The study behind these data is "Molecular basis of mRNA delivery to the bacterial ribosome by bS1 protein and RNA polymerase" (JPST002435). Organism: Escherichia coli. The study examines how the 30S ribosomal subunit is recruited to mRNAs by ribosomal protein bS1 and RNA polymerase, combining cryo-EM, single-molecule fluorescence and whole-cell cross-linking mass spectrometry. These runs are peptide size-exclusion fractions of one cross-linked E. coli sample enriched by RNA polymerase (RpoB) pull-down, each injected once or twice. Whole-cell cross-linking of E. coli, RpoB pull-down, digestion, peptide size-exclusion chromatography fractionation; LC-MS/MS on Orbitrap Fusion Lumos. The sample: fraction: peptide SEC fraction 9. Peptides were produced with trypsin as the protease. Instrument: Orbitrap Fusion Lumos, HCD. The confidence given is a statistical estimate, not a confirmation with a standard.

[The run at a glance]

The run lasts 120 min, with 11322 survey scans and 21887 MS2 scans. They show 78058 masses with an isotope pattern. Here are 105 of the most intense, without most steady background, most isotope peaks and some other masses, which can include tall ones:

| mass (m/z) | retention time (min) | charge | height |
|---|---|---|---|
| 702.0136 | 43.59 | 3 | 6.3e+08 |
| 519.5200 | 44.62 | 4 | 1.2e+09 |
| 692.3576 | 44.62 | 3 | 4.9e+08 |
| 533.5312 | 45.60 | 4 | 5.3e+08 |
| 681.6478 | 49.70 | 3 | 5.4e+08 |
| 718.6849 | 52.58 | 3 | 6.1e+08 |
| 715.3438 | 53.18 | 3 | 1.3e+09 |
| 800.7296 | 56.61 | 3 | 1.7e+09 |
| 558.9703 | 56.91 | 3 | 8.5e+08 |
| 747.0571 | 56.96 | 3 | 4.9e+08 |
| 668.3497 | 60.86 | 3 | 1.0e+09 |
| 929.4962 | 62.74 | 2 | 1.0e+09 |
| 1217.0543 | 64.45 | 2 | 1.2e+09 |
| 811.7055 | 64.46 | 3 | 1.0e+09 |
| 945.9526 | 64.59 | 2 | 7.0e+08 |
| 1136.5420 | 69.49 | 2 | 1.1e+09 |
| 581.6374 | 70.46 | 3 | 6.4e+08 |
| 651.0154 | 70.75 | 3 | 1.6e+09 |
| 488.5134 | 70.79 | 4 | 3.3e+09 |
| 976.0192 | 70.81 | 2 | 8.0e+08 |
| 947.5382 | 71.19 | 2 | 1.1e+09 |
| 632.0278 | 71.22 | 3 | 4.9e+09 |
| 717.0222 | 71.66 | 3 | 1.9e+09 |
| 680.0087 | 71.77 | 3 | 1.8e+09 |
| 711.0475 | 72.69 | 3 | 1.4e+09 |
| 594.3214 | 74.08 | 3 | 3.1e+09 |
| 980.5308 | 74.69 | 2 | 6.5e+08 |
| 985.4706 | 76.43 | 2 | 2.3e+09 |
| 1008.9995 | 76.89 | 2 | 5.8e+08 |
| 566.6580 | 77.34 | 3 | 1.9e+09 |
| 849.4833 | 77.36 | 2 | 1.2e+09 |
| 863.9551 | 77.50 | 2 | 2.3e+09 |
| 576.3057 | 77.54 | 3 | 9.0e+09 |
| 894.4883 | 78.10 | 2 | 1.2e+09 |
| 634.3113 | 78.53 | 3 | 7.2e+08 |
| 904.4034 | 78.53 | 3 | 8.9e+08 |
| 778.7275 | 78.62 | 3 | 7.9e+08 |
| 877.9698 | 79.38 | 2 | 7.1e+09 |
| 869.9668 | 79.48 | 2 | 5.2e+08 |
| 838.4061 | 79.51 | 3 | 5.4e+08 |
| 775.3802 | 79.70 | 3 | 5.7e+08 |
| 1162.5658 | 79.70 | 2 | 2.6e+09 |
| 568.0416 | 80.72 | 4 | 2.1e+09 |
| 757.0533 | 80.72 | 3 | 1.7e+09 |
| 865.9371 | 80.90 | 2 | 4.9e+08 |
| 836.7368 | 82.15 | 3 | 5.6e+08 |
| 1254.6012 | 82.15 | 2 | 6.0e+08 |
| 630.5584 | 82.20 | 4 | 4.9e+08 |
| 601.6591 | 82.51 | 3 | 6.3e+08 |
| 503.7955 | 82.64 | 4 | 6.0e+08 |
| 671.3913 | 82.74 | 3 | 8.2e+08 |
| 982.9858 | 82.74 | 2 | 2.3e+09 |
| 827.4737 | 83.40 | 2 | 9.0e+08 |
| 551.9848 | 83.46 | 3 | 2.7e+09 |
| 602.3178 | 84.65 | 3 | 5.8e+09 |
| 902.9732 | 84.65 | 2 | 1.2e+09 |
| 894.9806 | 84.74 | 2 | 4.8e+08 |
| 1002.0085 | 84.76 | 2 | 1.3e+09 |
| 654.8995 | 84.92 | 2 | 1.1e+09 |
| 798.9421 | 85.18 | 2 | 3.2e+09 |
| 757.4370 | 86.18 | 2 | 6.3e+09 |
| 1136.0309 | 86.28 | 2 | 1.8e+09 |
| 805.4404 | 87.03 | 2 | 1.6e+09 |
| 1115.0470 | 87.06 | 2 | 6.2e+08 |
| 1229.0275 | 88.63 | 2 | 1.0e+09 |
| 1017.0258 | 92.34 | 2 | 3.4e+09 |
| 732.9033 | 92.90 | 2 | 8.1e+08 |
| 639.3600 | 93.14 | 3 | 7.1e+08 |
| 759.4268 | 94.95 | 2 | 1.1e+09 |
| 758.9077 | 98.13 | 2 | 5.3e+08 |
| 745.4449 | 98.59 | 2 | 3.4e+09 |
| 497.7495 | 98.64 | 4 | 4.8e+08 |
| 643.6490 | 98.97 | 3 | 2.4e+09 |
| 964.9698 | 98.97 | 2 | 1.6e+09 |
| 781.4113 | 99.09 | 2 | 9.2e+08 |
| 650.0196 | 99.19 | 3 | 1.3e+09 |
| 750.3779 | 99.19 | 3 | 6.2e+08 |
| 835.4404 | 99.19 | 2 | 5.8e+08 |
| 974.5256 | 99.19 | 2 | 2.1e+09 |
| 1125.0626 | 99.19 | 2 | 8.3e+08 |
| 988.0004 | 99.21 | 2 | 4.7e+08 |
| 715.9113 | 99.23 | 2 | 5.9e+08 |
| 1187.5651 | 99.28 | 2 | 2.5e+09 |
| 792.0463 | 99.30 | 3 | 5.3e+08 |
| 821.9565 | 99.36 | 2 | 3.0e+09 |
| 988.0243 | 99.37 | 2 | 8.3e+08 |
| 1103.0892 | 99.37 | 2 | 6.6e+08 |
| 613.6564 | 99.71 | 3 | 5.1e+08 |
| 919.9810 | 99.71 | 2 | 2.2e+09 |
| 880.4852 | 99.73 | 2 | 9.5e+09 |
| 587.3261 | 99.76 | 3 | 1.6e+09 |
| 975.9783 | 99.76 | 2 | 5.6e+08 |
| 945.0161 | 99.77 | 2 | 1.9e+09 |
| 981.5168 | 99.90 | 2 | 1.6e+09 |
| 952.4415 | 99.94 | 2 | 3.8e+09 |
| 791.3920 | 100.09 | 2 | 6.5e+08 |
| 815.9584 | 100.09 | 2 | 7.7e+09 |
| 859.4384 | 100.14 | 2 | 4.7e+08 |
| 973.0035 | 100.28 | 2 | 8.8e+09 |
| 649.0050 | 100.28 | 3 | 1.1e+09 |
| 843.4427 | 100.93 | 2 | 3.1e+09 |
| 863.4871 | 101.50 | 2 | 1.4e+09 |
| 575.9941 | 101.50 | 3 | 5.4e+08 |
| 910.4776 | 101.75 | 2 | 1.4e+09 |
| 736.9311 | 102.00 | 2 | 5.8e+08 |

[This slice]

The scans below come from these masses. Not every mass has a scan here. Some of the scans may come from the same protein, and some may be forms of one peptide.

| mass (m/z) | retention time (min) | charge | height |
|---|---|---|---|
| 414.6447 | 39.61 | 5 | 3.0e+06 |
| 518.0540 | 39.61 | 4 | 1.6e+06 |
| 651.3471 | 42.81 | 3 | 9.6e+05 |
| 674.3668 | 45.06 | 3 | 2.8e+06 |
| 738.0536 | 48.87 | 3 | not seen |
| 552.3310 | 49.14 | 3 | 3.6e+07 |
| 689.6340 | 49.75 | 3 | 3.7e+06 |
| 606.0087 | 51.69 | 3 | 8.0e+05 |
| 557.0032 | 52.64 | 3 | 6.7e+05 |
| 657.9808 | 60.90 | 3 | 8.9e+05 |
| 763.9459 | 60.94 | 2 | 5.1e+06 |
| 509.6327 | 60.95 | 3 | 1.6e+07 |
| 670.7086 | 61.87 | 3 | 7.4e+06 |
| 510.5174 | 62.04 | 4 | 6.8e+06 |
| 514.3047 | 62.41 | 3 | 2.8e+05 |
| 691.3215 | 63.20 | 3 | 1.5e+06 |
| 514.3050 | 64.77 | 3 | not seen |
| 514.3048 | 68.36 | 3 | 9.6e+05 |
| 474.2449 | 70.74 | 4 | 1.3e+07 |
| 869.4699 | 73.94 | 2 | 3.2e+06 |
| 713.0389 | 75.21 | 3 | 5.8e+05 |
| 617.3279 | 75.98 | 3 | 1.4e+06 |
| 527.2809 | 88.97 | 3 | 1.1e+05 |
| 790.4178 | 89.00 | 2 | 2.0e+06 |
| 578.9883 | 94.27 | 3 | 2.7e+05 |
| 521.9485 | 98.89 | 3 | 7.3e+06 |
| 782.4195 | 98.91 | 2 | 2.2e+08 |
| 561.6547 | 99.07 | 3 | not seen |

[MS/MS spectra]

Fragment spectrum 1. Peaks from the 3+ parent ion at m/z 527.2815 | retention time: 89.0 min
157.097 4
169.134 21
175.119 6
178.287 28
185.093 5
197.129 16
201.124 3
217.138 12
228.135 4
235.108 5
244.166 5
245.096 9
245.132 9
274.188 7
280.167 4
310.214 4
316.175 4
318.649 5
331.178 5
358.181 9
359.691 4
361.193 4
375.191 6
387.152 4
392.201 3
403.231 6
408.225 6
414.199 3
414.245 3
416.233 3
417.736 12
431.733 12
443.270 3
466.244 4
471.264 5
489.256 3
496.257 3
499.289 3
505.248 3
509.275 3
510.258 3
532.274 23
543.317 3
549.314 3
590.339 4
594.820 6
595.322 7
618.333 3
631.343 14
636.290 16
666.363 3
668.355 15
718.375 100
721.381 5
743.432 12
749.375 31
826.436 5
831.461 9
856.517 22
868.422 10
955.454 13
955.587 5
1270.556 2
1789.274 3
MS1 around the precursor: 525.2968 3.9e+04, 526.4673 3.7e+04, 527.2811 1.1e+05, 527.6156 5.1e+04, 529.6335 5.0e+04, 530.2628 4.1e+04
Sequence: IMFPM[Oxidation]IISVEEVR
Confidence: 99%
Protein: Phosphoenolpyruvate-protein phosphotransferase (ptsI, P08839)
Annotated peaks: {"175.119": "y1", "201.124": "int. IS", "217.138": "a2", "245.096": "int. PM[Oxidation]", "245.132": "b2", "274.188": "y2", "316.175": "y5 2+", "358.181": "int. PM[Oxidation]I", "359.691": "y6 2+", "392.201": "b3", "403.231": "y3", "416.233": "y7 2+", "471.264": "int. PM[Oxidation]II", "489.256": "b4", "505.248": "int. FPM[Oxidation]I", "532.274": "y4", "594.820": "y10 2+", "595.322": "y10 2+ M+1", "631.343": "y5", "636.290": "b5", "668.355": "y11 2+", "718.375": "y6", "721.381": "a6", "749.375": "b6", "831.461": "y7"}

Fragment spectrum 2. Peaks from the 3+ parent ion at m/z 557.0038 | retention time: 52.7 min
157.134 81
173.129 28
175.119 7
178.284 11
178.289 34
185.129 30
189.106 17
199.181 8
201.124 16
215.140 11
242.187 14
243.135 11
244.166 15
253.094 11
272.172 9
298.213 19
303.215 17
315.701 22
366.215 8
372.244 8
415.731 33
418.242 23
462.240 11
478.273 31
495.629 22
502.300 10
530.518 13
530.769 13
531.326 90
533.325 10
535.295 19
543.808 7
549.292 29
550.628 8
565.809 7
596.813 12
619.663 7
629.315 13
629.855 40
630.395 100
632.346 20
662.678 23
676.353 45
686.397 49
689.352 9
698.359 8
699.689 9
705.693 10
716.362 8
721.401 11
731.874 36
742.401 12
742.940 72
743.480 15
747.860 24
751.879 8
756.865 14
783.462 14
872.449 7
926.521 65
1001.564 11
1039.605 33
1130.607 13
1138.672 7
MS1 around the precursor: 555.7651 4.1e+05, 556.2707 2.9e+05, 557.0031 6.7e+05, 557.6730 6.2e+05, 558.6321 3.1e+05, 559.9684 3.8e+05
Sequence: ALLLKEDE[Methyl]IVIDRK
Confidence: 90%
Protein: Phosphoenolpyruvate-protein phosphotransferase (ptsI, P08839)
Annotated peaks: {"157.134": "a2", "185.129": "b2", "242.187": "int. LK", "298.213": "b3", "303.215": "y2", "315.701": "y5 2+", "372.244": "y6 2+", "418.242": "y3", "495.629": "y12 3+", "531.326": "y4", "533.325": "y13 3+", "565.809": "y9 2+", "629.855": "y10 2+", "630.395": "y5", "686.397": "y11 2+", "742.940": "y12 2+", "743.480": "y6", "783.462": "b7", "926.521": "b8", "1001.564": "y8", "1039.605": "b9", "1130.607": "y9", "1138.672": "b10"}

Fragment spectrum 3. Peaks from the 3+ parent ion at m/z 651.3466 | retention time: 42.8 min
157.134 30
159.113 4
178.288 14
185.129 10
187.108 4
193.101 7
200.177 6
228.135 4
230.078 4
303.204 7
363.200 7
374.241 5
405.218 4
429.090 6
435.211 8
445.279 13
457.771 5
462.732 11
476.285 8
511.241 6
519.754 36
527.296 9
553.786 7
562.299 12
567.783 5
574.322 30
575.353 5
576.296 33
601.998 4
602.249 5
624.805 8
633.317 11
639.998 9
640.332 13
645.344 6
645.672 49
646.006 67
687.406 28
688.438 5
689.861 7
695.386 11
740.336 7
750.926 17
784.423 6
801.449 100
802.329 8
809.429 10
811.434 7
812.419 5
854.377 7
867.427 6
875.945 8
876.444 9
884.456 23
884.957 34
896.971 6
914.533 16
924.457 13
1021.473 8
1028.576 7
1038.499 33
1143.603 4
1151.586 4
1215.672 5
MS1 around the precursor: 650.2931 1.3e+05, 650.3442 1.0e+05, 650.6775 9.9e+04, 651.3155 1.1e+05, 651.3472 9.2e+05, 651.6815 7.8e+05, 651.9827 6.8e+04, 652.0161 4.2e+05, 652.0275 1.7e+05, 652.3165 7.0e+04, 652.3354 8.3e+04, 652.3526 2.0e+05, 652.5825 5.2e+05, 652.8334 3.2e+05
Sequence: AIGREPANDNINLEAAGVK
Confidence: 99%
Protein: Glutathione reductase (gor, P06715)
Annotated peaks: {"157.134": "a2", "185.129": "b2", "228.135": "int. NI", "230.078": "int. ND", "303.204": "y3", "374.241": "y4", "405.218": "b8 2+", "445.279": "y5", "457.771": "y9 2+", "462.732": "b9 2+", "511.241": "b10-NH3 2+", "519.754": "b10 2+", "527.296": "b5", "567.783": "b11-NH3 2+", "574.322": "y6", "576.296": "b11 2+", "624.805": "b12-NH3 2+", "633.317": "b12 2+", "645.344": "precursor-H2O 3+", "645.672": "precursor-NH3 3+", "646.006": "precursor-NH3 3+ M+1", "687.406": "y7", "689.861": "b13 2+", "695.386": "b7", "784.423": "y8-NH3", "801.449": "y8", "809.429": "b8", "875.945": "y17-NH3 2+", "876.444": "y17-NH3 2+ M+1", "884.456": "y17 2+", "884.957": "y17 2+ M+1", "914.533": "y9", "924.457": "b9", "1021.473": "b10-NH3", "1028.576": "y10", "1038.499": "b10", "1143.603": "y11", "1151.586": "b11"}

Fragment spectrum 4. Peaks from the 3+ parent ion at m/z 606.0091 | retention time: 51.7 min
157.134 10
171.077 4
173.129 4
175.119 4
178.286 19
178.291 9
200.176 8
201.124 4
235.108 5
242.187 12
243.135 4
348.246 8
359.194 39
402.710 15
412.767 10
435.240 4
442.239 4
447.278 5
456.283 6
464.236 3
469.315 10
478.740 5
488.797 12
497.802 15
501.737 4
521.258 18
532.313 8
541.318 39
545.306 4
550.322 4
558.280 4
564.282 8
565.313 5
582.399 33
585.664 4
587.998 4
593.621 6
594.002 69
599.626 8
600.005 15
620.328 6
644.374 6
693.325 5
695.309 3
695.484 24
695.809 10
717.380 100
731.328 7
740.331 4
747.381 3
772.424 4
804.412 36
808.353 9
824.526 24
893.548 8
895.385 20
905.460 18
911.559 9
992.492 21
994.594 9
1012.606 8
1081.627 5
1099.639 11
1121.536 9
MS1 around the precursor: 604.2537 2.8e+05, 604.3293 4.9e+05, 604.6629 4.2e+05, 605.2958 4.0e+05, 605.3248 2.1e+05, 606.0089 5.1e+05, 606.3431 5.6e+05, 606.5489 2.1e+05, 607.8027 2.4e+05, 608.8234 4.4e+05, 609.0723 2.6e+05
Sequence: KGALVILESTSPVGSTEK
Confidence: 99%
Protein: UDP-N-acetyl-D-mannosamine dehydrogenase (wecC, P67066)
Annotated peaks: {"243.135": "int. LE", "348.246": "b7 2+", "359.194": "y7 2+", "402.710": "y8 2+", "412.767": "b8 2+", "447.278": "b9-H2O 2+", "456.283": "b9 2+", "464.236": "y4", "469.315": "b5", "497.802": "b10-H2O 2+", "521.258": "y5", "541.318": "b11-H2O 2+", "550.322": "b11 2+", "582.399": "b6", "600.005": "precursor-H2O 3+", "620.328": "y6", "695.484": "b7", "717.380": "y7", "804.412": "y8", "824.526": "b8", "893.548": "b9-H2O", "905.460": "y9", "911.559": "b9", "992.492": "y10", "994.594": "b10-H2O", "1012.606": "b10", "1081.627": "b11-H2O", "1099.639": "b11", "1121.536": "y11"}

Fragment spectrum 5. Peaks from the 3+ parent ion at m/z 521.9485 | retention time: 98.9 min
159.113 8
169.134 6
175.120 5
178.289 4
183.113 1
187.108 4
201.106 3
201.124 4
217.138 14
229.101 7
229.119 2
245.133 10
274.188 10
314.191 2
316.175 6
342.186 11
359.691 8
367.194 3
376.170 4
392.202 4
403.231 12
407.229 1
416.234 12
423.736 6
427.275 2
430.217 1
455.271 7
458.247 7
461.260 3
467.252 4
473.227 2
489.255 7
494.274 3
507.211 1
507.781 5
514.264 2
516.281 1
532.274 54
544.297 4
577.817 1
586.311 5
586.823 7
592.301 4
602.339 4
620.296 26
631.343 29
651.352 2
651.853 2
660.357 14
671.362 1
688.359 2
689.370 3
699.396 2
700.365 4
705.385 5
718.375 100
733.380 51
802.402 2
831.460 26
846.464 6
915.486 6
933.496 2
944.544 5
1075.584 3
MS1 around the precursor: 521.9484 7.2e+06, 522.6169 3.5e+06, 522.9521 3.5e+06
Relative to scan 1, this peptide measures about 16.00 Da lighter. Recurring here: scan 1's y3, y4, y5, y5 2+, y6, y6 2+, y7 and y7 2+. Shifted by that mass, divided by the ion's charge: scan 1's b5 to 620.296, b6 to 733.380, y10 2+ to 586.823, y11 2+ to 660.357.
Sequence: IMFPMIISVEEVR
Confidence: 99%
Protein: Phosphoenolpyruvate-protein phosphotransferase (ptsI, P08839)
Annotated peaks: {"159.113": "int. SV-CO", "175.120": "y1", "183.113": "int. IS-H2O", "187.108": "int. SV", "201.106": "int. PM-CO", "201.124": "int. IS", "217.138": "a2", "229.101": "int. PM", "229.119": "int. VE", "245.133": "b2", "274.188": "y2", "316.175": "y5 2+", "342.186": "int. PMI", "359.691": "y6 2+", "376.170": "int. MFP", "392.202": "b3", "403.231": "y3", "407.229": "y7-H2O 2+", "416.234": "y7 2+", "455.271": "int. PMII", "461.260": "a4", "489.255": "b4", "507.211": "int. MFPM", "514.264": "y4-H2O", "532.274": "y4", "577.817": "y10-H2O 2+", "586.823": "y10 2+", "592.301": "a5", "620.296": "b5", "631.343": "y5", "651.352": "y11-H2O 2+", "651.853": "y11-H2O 2+ M+1", "660.357": "y11 2+", "700.365": "y6-H2O", "705.385": "a6", "718.375": "y6", "733.380": "b6", "831.460": "y7", "846.464": "b7", "915.486": "b8-H2O", "933.496": "b8", "944.544": "y8", "1075.584": "y9"}

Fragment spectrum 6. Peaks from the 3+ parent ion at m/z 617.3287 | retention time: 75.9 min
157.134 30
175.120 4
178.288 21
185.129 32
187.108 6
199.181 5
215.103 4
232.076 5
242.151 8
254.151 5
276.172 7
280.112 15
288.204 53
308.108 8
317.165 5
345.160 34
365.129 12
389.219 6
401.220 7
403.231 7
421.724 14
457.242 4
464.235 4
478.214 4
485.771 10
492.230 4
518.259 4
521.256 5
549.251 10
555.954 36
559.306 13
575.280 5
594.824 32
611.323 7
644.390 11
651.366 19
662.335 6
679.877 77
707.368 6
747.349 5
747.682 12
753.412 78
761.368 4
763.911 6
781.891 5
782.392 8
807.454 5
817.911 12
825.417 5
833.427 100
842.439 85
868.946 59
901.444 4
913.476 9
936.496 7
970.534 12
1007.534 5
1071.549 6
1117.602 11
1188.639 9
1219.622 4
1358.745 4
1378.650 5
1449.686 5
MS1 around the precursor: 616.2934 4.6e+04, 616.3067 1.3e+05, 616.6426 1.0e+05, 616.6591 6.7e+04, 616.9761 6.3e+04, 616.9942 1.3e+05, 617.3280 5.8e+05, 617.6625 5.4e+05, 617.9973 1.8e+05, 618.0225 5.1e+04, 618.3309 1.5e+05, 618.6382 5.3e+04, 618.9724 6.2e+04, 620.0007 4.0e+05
Sequence: IAC[Carbamidomethyl]FGLAFKPNIDDLR
Confidence: 99%
Protein: UDP-N-acetyl-D-mannosamine dehydrogenase (wecC, P67066)
Annotated peaks: {"157.134": "a2", "175.120": "y1", "185.129": "b2", "232.076": "int. AC[Carbamidomethyl]", "242.151": "int. GLA", "276.172": "int. FK", "280.112": "int. C[Carbamidomethyl]F-CO", "288.204": "y2", "308.108": "int. C[Carbamidomethyl]F", "317.165": "a3", "345.160": "b3", "365.129": "int. C[Carbamidomethyl]FG", "389.219": "int. FGLA", "403.231": "y3", "421.724": "y7 2+", "464.235": "a4", "478.214": "int. C[Carbamidomethyl]FGL", "485.771": "y8 2+", "492.230": "b4", "518.259": "y4", "521.256": "a5", "549.251": "b5", "555.954": "y14 3+", "559.306": "y9 2+", "594.824": "y10 2+", "611.323": "precursor-H2O 3+", "651.366": "y11 2+", "662.335": "b6", "679.877": "y12 2+", "753.412": "y13 2+", "781.891": "b14 2+", "782.392": "b14 2+ M+1", "825.417": "y7-NH3", "833.427": "y14 2+", "842.439": "y7", "868.946": "y15 2+", "970.534": "y8", "1117.602": "y9", "1188.639": "y10", "1219.622": "b11", "1358.745": "y12"}

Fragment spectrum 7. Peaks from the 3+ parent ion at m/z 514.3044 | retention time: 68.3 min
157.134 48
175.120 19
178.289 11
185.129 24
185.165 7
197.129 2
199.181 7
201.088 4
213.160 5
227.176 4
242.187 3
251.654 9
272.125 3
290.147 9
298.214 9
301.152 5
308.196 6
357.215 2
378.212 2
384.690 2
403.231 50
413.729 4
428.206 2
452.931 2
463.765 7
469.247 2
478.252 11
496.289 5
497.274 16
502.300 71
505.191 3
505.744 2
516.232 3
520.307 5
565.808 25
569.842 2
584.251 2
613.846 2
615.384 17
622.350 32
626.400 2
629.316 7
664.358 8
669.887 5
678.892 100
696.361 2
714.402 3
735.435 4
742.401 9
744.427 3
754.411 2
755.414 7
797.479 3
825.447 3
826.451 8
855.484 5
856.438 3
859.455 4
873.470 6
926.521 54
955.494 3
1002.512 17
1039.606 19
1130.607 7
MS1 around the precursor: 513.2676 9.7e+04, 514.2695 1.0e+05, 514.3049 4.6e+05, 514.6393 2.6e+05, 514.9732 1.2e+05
Sequence: no reliable match

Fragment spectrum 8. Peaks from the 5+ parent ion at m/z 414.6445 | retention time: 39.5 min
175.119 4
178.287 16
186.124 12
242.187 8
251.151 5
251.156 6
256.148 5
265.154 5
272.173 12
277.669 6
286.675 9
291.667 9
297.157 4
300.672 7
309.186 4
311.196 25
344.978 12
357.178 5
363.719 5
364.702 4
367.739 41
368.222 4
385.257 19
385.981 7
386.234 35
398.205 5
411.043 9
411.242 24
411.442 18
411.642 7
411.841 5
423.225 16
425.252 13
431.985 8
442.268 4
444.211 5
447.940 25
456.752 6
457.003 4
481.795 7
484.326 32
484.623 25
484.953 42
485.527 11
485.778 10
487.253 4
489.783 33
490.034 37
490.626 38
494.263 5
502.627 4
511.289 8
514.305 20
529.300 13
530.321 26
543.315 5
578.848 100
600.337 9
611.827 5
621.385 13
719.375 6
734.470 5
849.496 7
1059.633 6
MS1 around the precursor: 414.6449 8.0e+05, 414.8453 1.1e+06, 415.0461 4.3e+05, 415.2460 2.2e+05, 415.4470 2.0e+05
Sequence: IKEASAQGKPPLDIHVLPR
Confidence: 99%
Protein: Protein FdhE (fdhE, P13024)
Annotated peaks: {"175.119": "y1", "186.124": "int. GK", "242.187": "b2", "251.151": "int. IH", "256.148": "b5-H2O 2+", "265.154": "b5 2+", "272.173": "y2", "291.667": "b6-H2O 2+", "300.672": "b6 2+", "311.196": "y5 2+", "364.702": "b7 2+", "367.739": "y6 2+", "385.257": "y3", "386.234": "y10 3+", "411.043": "precursor-H2O 5+", "411.242": "precursor-NH3 5+", "411.442": "precursor-NH3 5+ M+1", "411.642": "precursor-NH3 5+ M+2", "411.841": "precursor-NH3 5+ M+3", "423.225": "int. PPLD", "425.252": "y7 2+", "442.268": "b4", "447.940": "y12 3+", "481.795": "y8 2+", "484.326": "y4", "490.626": "y13 3+", "511.289": "b5-H2O", "514.305": "y14 3+", "529.300": "b5", "530.321": "y9 2+", "543.315": "y15 3+", "578.848": "y10 2+", "600.337": "b6", "621.385": "y5", "734.470": "y6", "849.496": "y7", "1059.633": "y9"}

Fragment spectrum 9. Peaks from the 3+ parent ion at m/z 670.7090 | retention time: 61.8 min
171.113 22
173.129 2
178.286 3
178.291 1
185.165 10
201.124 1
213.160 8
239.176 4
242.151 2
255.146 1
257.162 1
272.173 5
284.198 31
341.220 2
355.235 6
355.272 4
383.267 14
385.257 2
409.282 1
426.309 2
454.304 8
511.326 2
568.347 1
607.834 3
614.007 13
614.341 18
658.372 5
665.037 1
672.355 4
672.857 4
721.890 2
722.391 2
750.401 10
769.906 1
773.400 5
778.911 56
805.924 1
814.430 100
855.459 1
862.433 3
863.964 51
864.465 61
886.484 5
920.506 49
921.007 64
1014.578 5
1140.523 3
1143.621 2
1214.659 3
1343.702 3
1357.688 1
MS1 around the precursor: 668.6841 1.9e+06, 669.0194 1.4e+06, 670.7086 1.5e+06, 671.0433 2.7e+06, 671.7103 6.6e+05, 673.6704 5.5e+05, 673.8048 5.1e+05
Sequence: unidentified

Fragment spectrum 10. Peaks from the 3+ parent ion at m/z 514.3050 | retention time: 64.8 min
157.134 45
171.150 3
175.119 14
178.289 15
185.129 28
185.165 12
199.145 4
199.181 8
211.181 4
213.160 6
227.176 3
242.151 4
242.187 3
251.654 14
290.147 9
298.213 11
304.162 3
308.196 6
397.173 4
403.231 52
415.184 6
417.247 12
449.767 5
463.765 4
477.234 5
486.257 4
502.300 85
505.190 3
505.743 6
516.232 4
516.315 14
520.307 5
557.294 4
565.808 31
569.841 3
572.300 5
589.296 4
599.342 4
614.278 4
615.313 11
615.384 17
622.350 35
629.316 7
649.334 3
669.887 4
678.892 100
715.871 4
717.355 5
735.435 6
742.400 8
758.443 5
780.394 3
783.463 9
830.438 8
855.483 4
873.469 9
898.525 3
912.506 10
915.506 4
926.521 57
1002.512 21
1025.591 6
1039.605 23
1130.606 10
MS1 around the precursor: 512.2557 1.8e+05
Relative to scan 2, this peptide measures about 128.10 Da lighter. The peaks in common include that scan's b2, b3, b7, b8 and b9. Shifted by that mass, divided by the ion's charge: that scan's y2 to 175.119 (y1 here), y3 to 290.147 (y2 here), y4 to 403.231 (y3 here), y5 to 502.300 (y4 here), y5 2+ to 251.654 (y4 2+ here).
Sequence: ALLLKEDE[Methyl]IVIDR
Confidence: 90%
Protein: Phosphoenolpyruvate-protein phosphotransferase (ptsI, P08839)
Annotated peaks: {"157.134": "a2", "175.119": "y1", "185.129": "b2", "185.165": "int. IV-CO", "199.181": "int. LL-CO", "213.160": "int. IV", "227.176": "int. LL", "242.187": "int. LK", "251.654": "y4 2+", "290.147": "y2", "298.213": "b3", "308.196": "y5 2+", "403.231": "y3", "463.765": "b8 2+", "486.257": "int. LKED", "502.300": "y4", "516.232": "int. KEDE[Methyl]", "520.307": "b9 2+", "557.294": "y9-NH3 2+", "565.808": "y9 2+", "569.841": "b10 2+", "615.384": "y5", "622.350": "y10 2+", "669.887": "y11-H2O 2+", "678.892": "y11 2+", "735.435": "y12 2+", "758.443": "y6", "783.463": "b7", "873.469": "y7", "898.525": "a8", "926.521": "b8", "1002.512": "y8", "1039.605": "b9", "1130.606": "y9"}

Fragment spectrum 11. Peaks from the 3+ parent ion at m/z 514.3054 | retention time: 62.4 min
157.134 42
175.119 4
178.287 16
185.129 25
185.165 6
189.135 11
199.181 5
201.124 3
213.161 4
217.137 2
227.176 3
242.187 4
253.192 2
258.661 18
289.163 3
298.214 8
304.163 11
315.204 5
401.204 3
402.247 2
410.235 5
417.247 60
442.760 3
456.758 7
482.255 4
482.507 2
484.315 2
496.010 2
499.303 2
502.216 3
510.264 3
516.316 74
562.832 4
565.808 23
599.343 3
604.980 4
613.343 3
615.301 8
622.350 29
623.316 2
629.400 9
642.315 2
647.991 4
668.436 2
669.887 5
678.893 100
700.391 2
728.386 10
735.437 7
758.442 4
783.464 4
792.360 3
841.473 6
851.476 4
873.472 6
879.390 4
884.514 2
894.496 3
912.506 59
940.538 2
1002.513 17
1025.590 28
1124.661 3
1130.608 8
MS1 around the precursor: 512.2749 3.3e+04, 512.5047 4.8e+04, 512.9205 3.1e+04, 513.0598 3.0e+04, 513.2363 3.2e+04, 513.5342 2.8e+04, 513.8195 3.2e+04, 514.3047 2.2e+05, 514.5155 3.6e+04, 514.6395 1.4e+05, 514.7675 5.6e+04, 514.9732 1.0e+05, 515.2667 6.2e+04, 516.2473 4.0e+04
Same precursor as scan 10, but 2 min earlier. A modification may sit on another residue here, which would move the fragments between the two sites. Shared peaks include that scan's y6, y7, y8, y9, y9 2+, y10 2+, y11 2+ and y12 2+.
Sequence: ALLLKEDEIVID[Methyl]R
Confidence: 80%
Alternative assignments: ALLLKEDEIVIDR[Methyl], 10%
Protein: Phosphoenolpyruvate-protein phosphotransferase (ptsI, P08839)
Annotated peaks (first sequence): {"157.134": "a2", "175.119": "y1", "185.129": "b2", "185.165": "int. IV-CO", "199.181": "int. LL-CO", "213.161": "int. IV", "227.176": "int. LL", "242.187": "int. LK", "258.661": "y4 2+", "298.214": "b3", "304.163": "y2", "315.204": "y5 2+", "417.247": "y3", "456.758": "b8 2+", "484.315": "int. LLKE", "502.216": "int. KEDE", "516.316": "y4", "562.832": "b10 2+", "565.808": "y9 2+", "613.343": "y10-H2O 2+", "622.350": "y10 2+", "629.400": "y5", "668.436": "b6", "669.887": "y11-H2O 2+", "678.893": "y11 2+", "735.437": "y12 2+", "758.442": "y6", "783.464": "b7", "873.472": "y7", "884.514": "a8", "894.496": "b8-H2O", "912.506": "b8", "1002.513": "y8", "1025.590": "b9", "1124.661": "b10", "1130.608": "y9"}

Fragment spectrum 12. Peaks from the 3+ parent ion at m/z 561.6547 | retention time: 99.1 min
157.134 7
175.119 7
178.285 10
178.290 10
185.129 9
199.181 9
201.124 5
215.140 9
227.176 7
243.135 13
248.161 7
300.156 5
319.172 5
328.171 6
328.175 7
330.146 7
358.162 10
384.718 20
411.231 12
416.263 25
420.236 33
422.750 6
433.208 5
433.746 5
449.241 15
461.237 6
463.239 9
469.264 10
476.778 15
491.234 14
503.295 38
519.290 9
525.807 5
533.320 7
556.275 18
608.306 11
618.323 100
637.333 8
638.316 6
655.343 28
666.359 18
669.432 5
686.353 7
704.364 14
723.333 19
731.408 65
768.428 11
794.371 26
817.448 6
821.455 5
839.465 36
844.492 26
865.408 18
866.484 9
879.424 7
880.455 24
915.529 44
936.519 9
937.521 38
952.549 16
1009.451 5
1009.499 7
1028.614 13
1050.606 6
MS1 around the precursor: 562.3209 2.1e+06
Sequence: E[Methyl]AVNQVIALLDSGALR
Confidence: 70%
Protein: 2,3,4,5-tetrahydropyridine-2,6-dicarboxylate N-succinyltransferase (dapD, Q8X8Y7), if the peptide is right
Annotated peaks: {"157.134": "int. IA-CO", "175.119": "y1", "185.129": "int. IA", "199.181": "int. LL-CO", "227.176": "int. LL", "416.263": "y4", "422.750": "y8 2+", "503.295": "y5", "556.275": "b5", "618.323": "y6", "637.333": "b6-H2O", "638.316": "b6-NH3", "655.343": "b6", "731.408": "y7", "768.428": "b7", "821.455": "b8-H2O", "839.465": "b8", "844.492": "y8", "915.529": "y9", "952.549": "b9", "1028.614": "y10"}

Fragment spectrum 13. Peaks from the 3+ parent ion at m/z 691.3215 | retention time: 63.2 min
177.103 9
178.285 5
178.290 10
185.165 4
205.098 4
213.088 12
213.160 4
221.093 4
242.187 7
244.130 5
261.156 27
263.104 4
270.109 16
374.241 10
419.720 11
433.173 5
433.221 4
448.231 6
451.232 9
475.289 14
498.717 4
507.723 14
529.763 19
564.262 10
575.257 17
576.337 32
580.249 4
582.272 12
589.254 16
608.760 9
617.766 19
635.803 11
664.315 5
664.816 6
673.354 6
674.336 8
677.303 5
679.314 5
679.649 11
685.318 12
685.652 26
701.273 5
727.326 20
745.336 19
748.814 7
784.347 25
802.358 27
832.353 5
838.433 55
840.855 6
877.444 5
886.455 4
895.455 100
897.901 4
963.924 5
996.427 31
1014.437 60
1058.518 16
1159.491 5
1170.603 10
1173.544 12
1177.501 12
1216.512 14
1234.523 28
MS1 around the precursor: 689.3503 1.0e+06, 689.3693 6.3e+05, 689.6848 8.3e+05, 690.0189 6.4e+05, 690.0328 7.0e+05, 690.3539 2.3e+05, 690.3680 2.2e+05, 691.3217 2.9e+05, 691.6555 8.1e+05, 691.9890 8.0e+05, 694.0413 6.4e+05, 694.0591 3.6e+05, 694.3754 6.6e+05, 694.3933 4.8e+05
Sequence: EAIHMYGPDYGFDTTINK
Confidence: 99%
Protein: Glutathione reductase (gor, P06715)
Annotated peaks: {"177.103": "int. GF-CO", "205.098": "int. GF", "213.088": "int. PD", "221.093": "int. YG", "244.130": "y2-NH3", "261.156": "y2", "263.104": "int. FD", "270.109": "int. GPD", "374.241": "y3", "419.720": "y7 2+", "433.173": "int. YGPD", "433.221": "b4-H2O", "448.231": "y8 2+", "451.232": "b4", "475.289": "y4", "498.717": "b9-H2O 2+", "507.723": "b9 2+", "529.763": "y9 2+", "564.262": "b5-H2O", "576.337": "y5", "580.249": "b10-H2O 2+", "582.272": "b5", "589.254": "b10 2+", "608.760": "b11-H2O 2+", "617.766": "b11 2+", "635.803": "y11 2+", "664.315": "y12 2+", "664.816": "y12 2+ M+1", "673.354": "y6-H2O", "674.336": "y6-NH3", "685.318": "precursor-H2O 3+", "685.652": "precursor-NH3 3+", "727.326": "b6-H2O", "745.336": "b6", "748.814": "b13 2+", "784.347": "b7-H2O", "802.358": "b7", "838.433": "y7", "840.855": "b15-H2O 2+", "877.444": "y8-H2O", "895.455": "y8", "996.427": "b9-H2O", "1014.437": "b9", "1058.518": "y9", "1159.491": "b10-H2O", "1173.544": "y10", "1177.501": "b10", "1216.512": "b11-H2O", "1234.523": "b11"}

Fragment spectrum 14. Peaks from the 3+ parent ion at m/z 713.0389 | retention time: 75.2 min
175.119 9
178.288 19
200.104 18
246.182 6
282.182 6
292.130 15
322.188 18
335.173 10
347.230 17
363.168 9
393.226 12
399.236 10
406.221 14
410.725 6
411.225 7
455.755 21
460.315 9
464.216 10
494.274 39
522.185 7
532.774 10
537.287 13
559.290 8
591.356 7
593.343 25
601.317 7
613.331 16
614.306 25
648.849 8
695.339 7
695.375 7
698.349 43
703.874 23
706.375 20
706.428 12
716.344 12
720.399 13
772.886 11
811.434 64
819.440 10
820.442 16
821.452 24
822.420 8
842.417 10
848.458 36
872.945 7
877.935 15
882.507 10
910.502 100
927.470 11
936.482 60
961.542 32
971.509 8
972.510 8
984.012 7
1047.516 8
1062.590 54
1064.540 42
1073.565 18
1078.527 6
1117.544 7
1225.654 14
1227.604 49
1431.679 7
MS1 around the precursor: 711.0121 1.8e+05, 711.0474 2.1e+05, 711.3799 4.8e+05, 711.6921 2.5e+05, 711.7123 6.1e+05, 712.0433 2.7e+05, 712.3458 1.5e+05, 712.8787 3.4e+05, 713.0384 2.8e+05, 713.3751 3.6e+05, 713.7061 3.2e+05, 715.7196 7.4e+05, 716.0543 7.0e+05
Sequence: REIPSDIVYQDDLVTAFR
Confidence: 99%
Protein: Purine nucleoside phosphoramidase (hinT, P0ACE8)
Annotated peaks: {"175.119": "y1", "292.130": "int. YQ", "322.188": "y2", "393.226": "y3", "399.236": "b3", "406.221": "b7 2+", "455.755": "b8 2+", "494.274": "y4", "522.185": "int. YQDD", "532.774": "y9 2+", "537.287": "b9 2+", "593.343": "y5", "601.317": "b10 2+", "614.306": "y10 2+", "698.349": "b6", "706.428": "y6", "716.344": "b12 2+", "772.886": "b13 2+", "811.434": "b7", "821.452": "y7", "822.420": "b14 2+", "872.945": "b15 2+", "882.507": "a8", "910.502": "b8", "936.482": "y8", "1047.516": "y9-NH3", "1064.540": "y9", "1073.565": "b9", "1227.604": "y10", "1431.679": "b12"}

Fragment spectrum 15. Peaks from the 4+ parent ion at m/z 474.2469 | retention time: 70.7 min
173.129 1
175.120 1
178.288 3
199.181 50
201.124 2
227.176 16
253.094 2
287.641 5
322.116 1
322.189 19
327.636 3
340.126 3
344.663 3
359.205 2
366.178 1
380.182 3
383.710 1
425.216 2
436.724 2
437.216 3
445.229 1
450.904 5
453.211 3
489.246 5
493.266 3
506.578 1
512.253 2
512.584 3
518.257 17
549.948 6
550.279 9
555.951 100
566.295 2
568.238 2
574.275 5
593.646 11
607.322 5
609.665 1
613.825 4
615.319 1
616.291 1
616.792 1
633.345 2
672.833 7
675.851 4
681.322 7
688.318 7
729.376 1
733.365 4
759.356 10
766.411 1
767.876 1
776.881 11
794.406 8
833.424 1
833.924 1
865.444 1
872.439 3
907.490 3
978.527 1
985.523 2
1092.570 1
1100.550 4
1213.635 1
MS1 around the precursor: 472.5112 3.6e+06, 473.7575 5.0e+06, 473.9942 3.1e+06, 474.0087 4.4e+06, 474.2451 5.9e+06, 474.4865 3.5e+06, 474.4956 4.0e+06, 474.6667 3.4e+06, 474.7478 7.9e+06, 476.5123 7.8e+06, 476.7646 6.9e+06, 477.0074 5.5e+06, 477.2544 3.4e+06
Sequence: none found

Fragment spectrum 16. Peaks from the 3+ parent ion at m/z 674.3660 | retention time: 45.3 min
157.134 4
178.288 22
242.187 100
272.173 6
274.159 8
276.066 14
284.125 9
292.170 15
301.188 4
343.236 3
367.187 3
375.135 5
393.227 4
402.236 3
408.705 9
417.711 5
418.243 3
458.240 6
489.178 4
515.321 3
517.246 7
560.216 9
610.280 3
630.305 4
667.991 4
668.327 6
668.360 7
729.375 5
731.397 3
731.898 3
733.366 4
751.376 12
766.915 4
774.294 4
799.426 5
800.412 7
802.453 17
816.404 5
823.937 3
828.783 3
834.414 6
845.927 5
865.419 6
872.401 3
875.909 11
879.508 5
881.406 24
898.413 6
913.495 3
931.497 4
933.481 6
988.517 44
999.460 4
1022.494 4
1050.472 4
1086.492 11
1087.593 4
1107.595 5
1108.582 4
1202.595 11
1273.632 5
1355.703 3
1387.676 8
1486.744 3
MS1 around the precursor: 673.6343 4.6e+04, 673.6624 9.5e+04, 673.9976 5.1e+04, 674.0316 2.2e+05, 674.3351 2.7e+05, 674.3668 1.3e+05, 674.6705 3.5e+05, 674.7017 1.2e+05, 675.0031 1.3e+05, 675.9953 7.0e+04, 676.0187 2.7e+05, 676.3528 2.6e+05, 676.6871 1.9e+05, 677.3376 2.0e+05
Sequence: RNM[Oxidation]VNVALNNGTLQHPVK
Confidence: 35%
Annotated peaks: {"343.236": "y3", "668.360": "precursor-H2O 3+", "802.453": "y15 2+", "879.508": "y8", "1107.595": "y10"}

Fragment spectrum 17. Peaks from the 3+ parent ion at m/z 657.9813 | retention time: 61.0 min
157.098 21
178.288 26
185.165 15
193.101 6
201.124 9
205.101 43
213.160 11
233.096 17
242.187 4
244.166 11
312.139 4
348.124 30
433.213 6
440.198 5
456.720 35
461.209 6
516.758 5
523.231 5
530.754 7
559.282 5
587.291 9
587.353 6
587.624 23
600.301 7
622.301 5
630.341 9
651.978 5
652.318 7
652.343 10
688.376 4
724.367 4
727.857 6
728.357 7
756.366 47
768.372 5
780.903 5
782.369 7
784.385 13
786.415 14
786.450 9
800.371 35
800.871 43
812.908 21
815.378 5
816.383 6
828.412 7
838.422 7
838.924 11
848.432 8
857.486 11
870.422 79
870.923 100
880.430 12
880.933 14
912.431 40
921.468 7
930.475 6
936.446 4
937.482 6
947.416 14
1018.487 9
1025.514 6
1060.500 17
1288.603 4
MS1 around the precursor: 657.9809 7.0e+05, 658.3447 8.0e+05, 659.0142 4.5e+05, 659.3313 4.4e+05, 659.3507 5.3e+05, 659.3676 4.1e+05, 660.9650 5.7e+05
Sequence: TMDIGGDKELPYM[Oxidation]NFPK
Confidence: 99%
Protein: Phosphoenolpyruvate-protein phosphotransferase (ptsI, P08839)
Annotated peaks: {"205.101": "a2", "233.096": "b2", "244.166": "y2", "348.124": "b3", "433.213": "a4", "456.720": "y7 2+", "461.209": "b4", "530.754": "b10 2+", "651.978": "precursor-H2O 3+", "652.318": "y5", "724.367": "y13-CH4SO 2+", "727.857": "y12 2+", "728.357": "y12 2+ M+1", "756.366": "y13 2+", "800.371": "b8-H2O", "812.908": "y14 2+", "815.378": "y6", "838.422": "y15-CH4SO 2+", "838.924": "y15-CH4SO 2+ M+1", "848.432": "y7-CH4SO", "870.422": "y15 2+", "870.923": "y15 2+ M+1", "912.431": "y7", "947.416": "b9", "1025.514": "y8", "1060.500": "b10"}

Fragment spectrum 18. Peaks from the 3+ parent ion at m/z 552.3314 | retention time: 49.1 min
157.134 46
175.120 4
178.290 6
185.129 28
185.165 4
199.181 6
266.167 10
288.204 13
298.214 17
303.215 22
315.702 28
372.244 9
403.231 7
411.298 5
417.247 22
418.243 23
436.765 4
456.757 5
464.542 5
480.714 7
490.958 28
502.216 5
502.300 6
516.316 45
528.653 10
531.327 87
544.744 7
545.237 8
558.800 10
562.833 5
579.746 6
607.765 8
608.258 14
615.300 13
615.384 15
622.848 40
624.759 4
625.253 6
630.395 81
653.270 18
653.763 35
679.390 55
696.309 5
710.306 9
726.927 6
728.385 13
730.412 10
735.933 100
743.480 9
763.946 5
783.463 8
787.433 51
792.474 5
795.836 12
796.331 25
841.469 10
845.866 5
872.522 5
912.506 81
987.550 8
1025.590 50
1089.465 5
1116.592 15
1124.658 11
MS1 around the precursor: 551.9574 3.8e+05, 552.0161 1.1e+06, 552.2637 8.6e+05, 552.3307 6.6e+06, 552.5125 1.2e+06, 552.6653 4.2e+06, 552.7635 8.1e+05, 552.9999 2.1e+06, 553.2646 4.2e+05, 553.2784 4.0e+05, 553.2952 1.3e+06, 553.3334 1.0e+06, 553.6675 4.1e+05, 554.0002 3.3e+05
Against scan 2, this peptide measures about 14.02 Da lighter. The peaks in common include scan 2's b7, y2, y3, y4, y5, y5 2+, y6 and y6 2+. Moved by the same mass: scan 2's b8 to 912.506, b9 to 1025.590, b10 to 1124.658, y8 to 987.550, y9 to 1116.592.
Sequence: ALLLKEDEIVIDRK
Confidence: 99%
Protein: Phosphoenolpyruvate-protein phosphotransferase (ptsI, P08839)
Annotated peaks: {"157.134": "a2", "185.129": "b2", "266.167": "y4 2+", "298.214": "b3", "303.215": "y2", "315.702": "y5 2+", "372.244": "y6 2+", "411.298": "b4", "418.243": "y3", "436.765": "y7 2+", "456.757": "b8 2+", "490.958": "y12 3+", "502.216": "int. KEDE", "528.653": "y13 3+", "531.327": "y4", "558.800": "y9 2+", "562.833": "b10 2+", "622.848": "y10 2+", "630.395": "y5", "679.390": "y11 2+", "726.927": "y12-H2O 2+", "735.933": "y12 2+", "743.480": "y6", "783.463": "b7", "792.474": "y13 2+", "872.522": "y7", "912.506": "b8", "987.550": "y8", "1025.590": "b9", "1116.592": "y9", "1124.658": "b10"}

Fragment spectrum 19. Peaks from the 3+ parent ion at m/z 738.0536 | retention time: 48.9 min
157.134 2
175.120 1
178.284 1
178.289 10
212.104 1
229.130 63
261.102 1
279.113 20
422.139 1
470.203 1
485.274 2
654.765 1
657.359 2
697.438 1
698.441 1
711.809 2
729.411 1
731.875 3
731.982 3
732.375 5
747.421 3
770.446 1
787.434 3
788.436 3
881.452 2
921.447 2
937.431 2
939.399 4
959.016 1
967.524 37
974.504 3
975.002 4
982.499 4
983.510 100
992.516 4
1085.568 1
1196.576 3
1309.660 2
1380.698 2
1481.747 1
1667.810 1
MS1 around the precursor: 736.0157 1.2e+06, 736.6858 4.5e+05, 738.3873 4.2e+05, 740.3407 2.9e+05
Sequence: not identified

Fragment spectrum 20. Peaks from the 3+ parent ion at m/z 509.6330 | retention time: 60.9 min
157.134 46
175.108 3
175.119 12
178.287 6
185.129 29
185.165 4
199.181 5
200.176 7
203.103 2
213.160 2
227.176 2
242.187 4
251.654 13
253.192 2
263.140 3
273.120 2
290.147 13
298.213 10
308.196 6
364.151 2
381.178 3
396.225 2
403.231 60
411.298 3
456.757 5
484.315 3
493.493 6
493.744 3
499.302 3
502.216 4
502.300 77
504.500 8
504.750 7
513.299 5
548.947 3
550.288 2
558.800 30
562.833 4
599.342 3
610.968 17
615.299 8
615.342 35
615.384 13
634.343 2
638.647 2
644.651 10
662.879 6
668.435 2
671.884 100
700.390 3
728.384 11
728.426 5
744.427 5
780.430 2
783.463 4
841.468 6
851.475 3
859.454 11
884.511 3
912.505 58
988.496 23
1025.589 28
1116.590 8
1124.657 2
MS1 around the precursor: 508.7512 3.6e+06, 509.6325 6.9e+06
Relative to scan 10, this peptide measures about 14.02 Da lighter. Shared peaks include that scan's b7, y1, y2, y3, y4, y4 2+, y5 and y5 2+. Shifted by that mass, divided by the ion's charge: scan 10's b8 to 912.505, b8 2+ to 456.757, b9 to 1025.589, b9 2+ to 513.299, b10 2+ to 562.833.
Sequence: ALLLKEDEIVIDR
Confidence: 99%
Protein: Phosphoenolpyruvate-protein phosphotransferase (ptsI, P08839)
Annotated peaks: {"157.134": "a2", "175.119": "y1", "185.129": "b2", "185.165": "int. IV-CO", "199.181": "int. LL-CO", "213.160": "int. IV", "227.176": "int. LL", "242.187": "int. LK", "251.654": "y4 2+", "273.120": "y2-NH3", "290.147": "y2", "298.213": "b3", "308.196": "y5 2+", "403.231": "y3", "411.298": "b4", "456.757": "b8 2+", "484.315": "int. LLKE", "502.216": "int. KEDE", "502.300": "y4", "513.299": "b9 2+", "550.288": "y9-NH3 2+", "558.800": "y9 2+", "562.833": "b10 2+", "615.342": "y10 2+", "615.384": "y5", "662.879": "y11-H2O 2+", "668.435": "b6", "671.884": "y11 2+", "728.426": "y12 2+", "744.427": "y6", "783.463": "b7", "859.454": "y7", "884.511": "a8", "912.505": "b8", "988.496": "y8", "1025.589": "b9", "1116.590": "y9", "1124.657": "b10"}

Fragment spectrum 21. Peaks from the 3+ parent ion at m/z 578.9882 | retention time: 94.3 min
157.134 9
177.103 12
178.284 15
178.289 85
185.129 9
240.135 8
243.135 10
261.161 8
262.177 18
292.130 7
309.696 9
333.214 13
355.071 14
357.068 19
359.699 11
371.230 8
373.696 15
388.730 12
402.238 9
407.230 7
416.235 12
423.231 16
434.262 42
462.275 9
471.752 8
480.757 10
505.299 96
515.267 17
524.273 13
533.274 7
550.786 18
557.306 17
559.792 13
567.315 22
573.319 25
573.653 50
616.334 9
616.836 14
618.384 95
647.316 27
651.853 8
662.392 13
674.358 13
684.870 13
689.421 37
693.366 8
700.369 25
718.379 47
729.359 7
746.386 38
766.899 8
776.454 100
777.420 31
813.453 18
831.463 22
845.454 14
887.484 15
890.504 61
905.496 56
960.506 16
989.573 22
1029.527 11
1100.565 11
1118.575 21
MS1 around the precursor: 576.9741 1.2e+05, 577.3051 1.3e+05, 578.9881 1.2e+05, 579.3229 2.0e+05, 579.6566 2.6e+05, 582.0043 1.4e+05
Sequence: YQIQNVVLDTVMLAK
Confidence: 99%
Protein: Hydroxymethylpyrimidine/phosphomethylpyrimidine kinase (thiD, P76422)
Annotated peaks: {"292.130": "b2", "462.275": "y4", "515.267": "b4-H2O", "533.274": "b4", "573.319": "precursor-NH3 3+", "573.653": "precursor-NH3 3+ M+1", "647.316": "b5", "662.392": "y6", "729.359": "b6-NH3", "746.386": "b6", "777.420": "y7", "845.454": "b7", "890.504": "y8", "989.573": "y9"}

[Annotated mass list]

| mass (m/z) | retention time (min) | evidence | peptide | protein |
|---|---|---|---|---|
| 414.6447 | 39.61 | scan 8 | IKEASAQGKPPLDIHVLPR | fdhE |
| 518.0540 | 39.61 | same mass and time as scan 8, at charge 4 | IKEASAQGKPPLDIHVLPR | fdhE |
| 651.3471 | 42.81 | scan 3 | AIGREPANDNINLEAAGVK | gor |
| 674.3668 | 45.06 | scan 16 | RNM[Oxidation]VNVALNNGTLQHPVK (only a guess) | - |
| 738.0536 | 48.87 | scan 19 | unknown | - |
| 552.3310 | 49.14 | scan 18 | ALLLKEDEIVIDRK | ptsI |
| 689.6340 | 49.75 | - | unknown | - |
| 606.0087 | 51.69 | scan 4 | KGALVILESTSPVGSTEK | wecC |
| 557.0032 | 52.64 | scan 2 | ALLLKEDE[Methyl]IVIDRK | ptsI |
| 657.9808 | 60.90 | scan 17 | TMDIGGDKELPYM[Oxidation]NFPK | ptsI |
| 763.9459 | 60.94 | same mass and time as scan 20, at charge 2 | ALLLKEDEIVIDR | ptsI |
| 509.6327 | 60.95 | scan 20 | ALLLKEDEIVIDR | ptsI |
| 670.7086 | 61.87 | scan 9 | unknown | - |
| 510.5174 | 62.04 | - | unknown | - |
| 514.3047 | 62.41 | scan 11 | ALLLKEDEIVID[Methyl]R (site uncertain) | ptsI |
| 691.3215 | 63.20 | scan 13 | EAIHMYGPDYGFDTTINK | gor |
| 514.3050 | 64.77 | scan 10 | ALLLKEDE[Methyl]IVIDR | ptsI |
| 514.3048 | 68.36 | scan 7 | unknown | - |
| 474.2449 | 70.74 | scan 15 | unknown | - |
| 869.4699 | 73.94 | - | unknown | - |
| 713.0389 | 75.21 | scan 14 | REIPSDIVYQDDLVTAFR | hinT |
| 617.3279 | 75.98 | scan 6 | IAC[Carbamidomethyl]FGLAFKPNIDDLR | wecC |
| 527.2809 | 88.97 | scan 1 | IMFPM[Oxidation]IISVEEVR | ptsI |
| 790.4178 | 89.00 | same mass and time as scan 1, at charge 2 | IMFPM[Oxidation]IISVEEVR | ptsI |
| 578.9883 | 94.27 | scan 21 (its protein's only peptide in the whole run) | YQIQNVVLDTVMLAK | thiD (rests on one peptide) |
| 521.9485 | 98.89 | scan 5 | IMFPMIISVEEVR | ptsI |
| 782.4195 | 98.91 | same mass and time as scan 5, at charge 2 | IMFPMIISVEEVR | ptsI |
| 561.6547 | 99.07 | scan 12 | E[Methyl]AVNQVIALLDSGALR (uncertain) | dapD, if the peptide is right |

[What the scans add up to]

- Scans 1, 2, 5, 10, 11, 17, 18 and 20: 4 peptides of Phosphoenolpyruvate-protein phosphotransferase (ptsI, P08839). These scans cover residues 16-29, 333-349 and 388-400 of its 575 residues.
- Scans 3 and 13: 2 peptides of Glutathione reductase (gor, P06715). These scans cover residues 61-78 and 260-278 of its 450 residues.
- Scans 4 and 6: 2 peptides of UDP-N-acetyl-D-mannosamine dehydrogenase (wecC, P67066). These scans cover residues 111-128 and 323-338 of its 420 residues.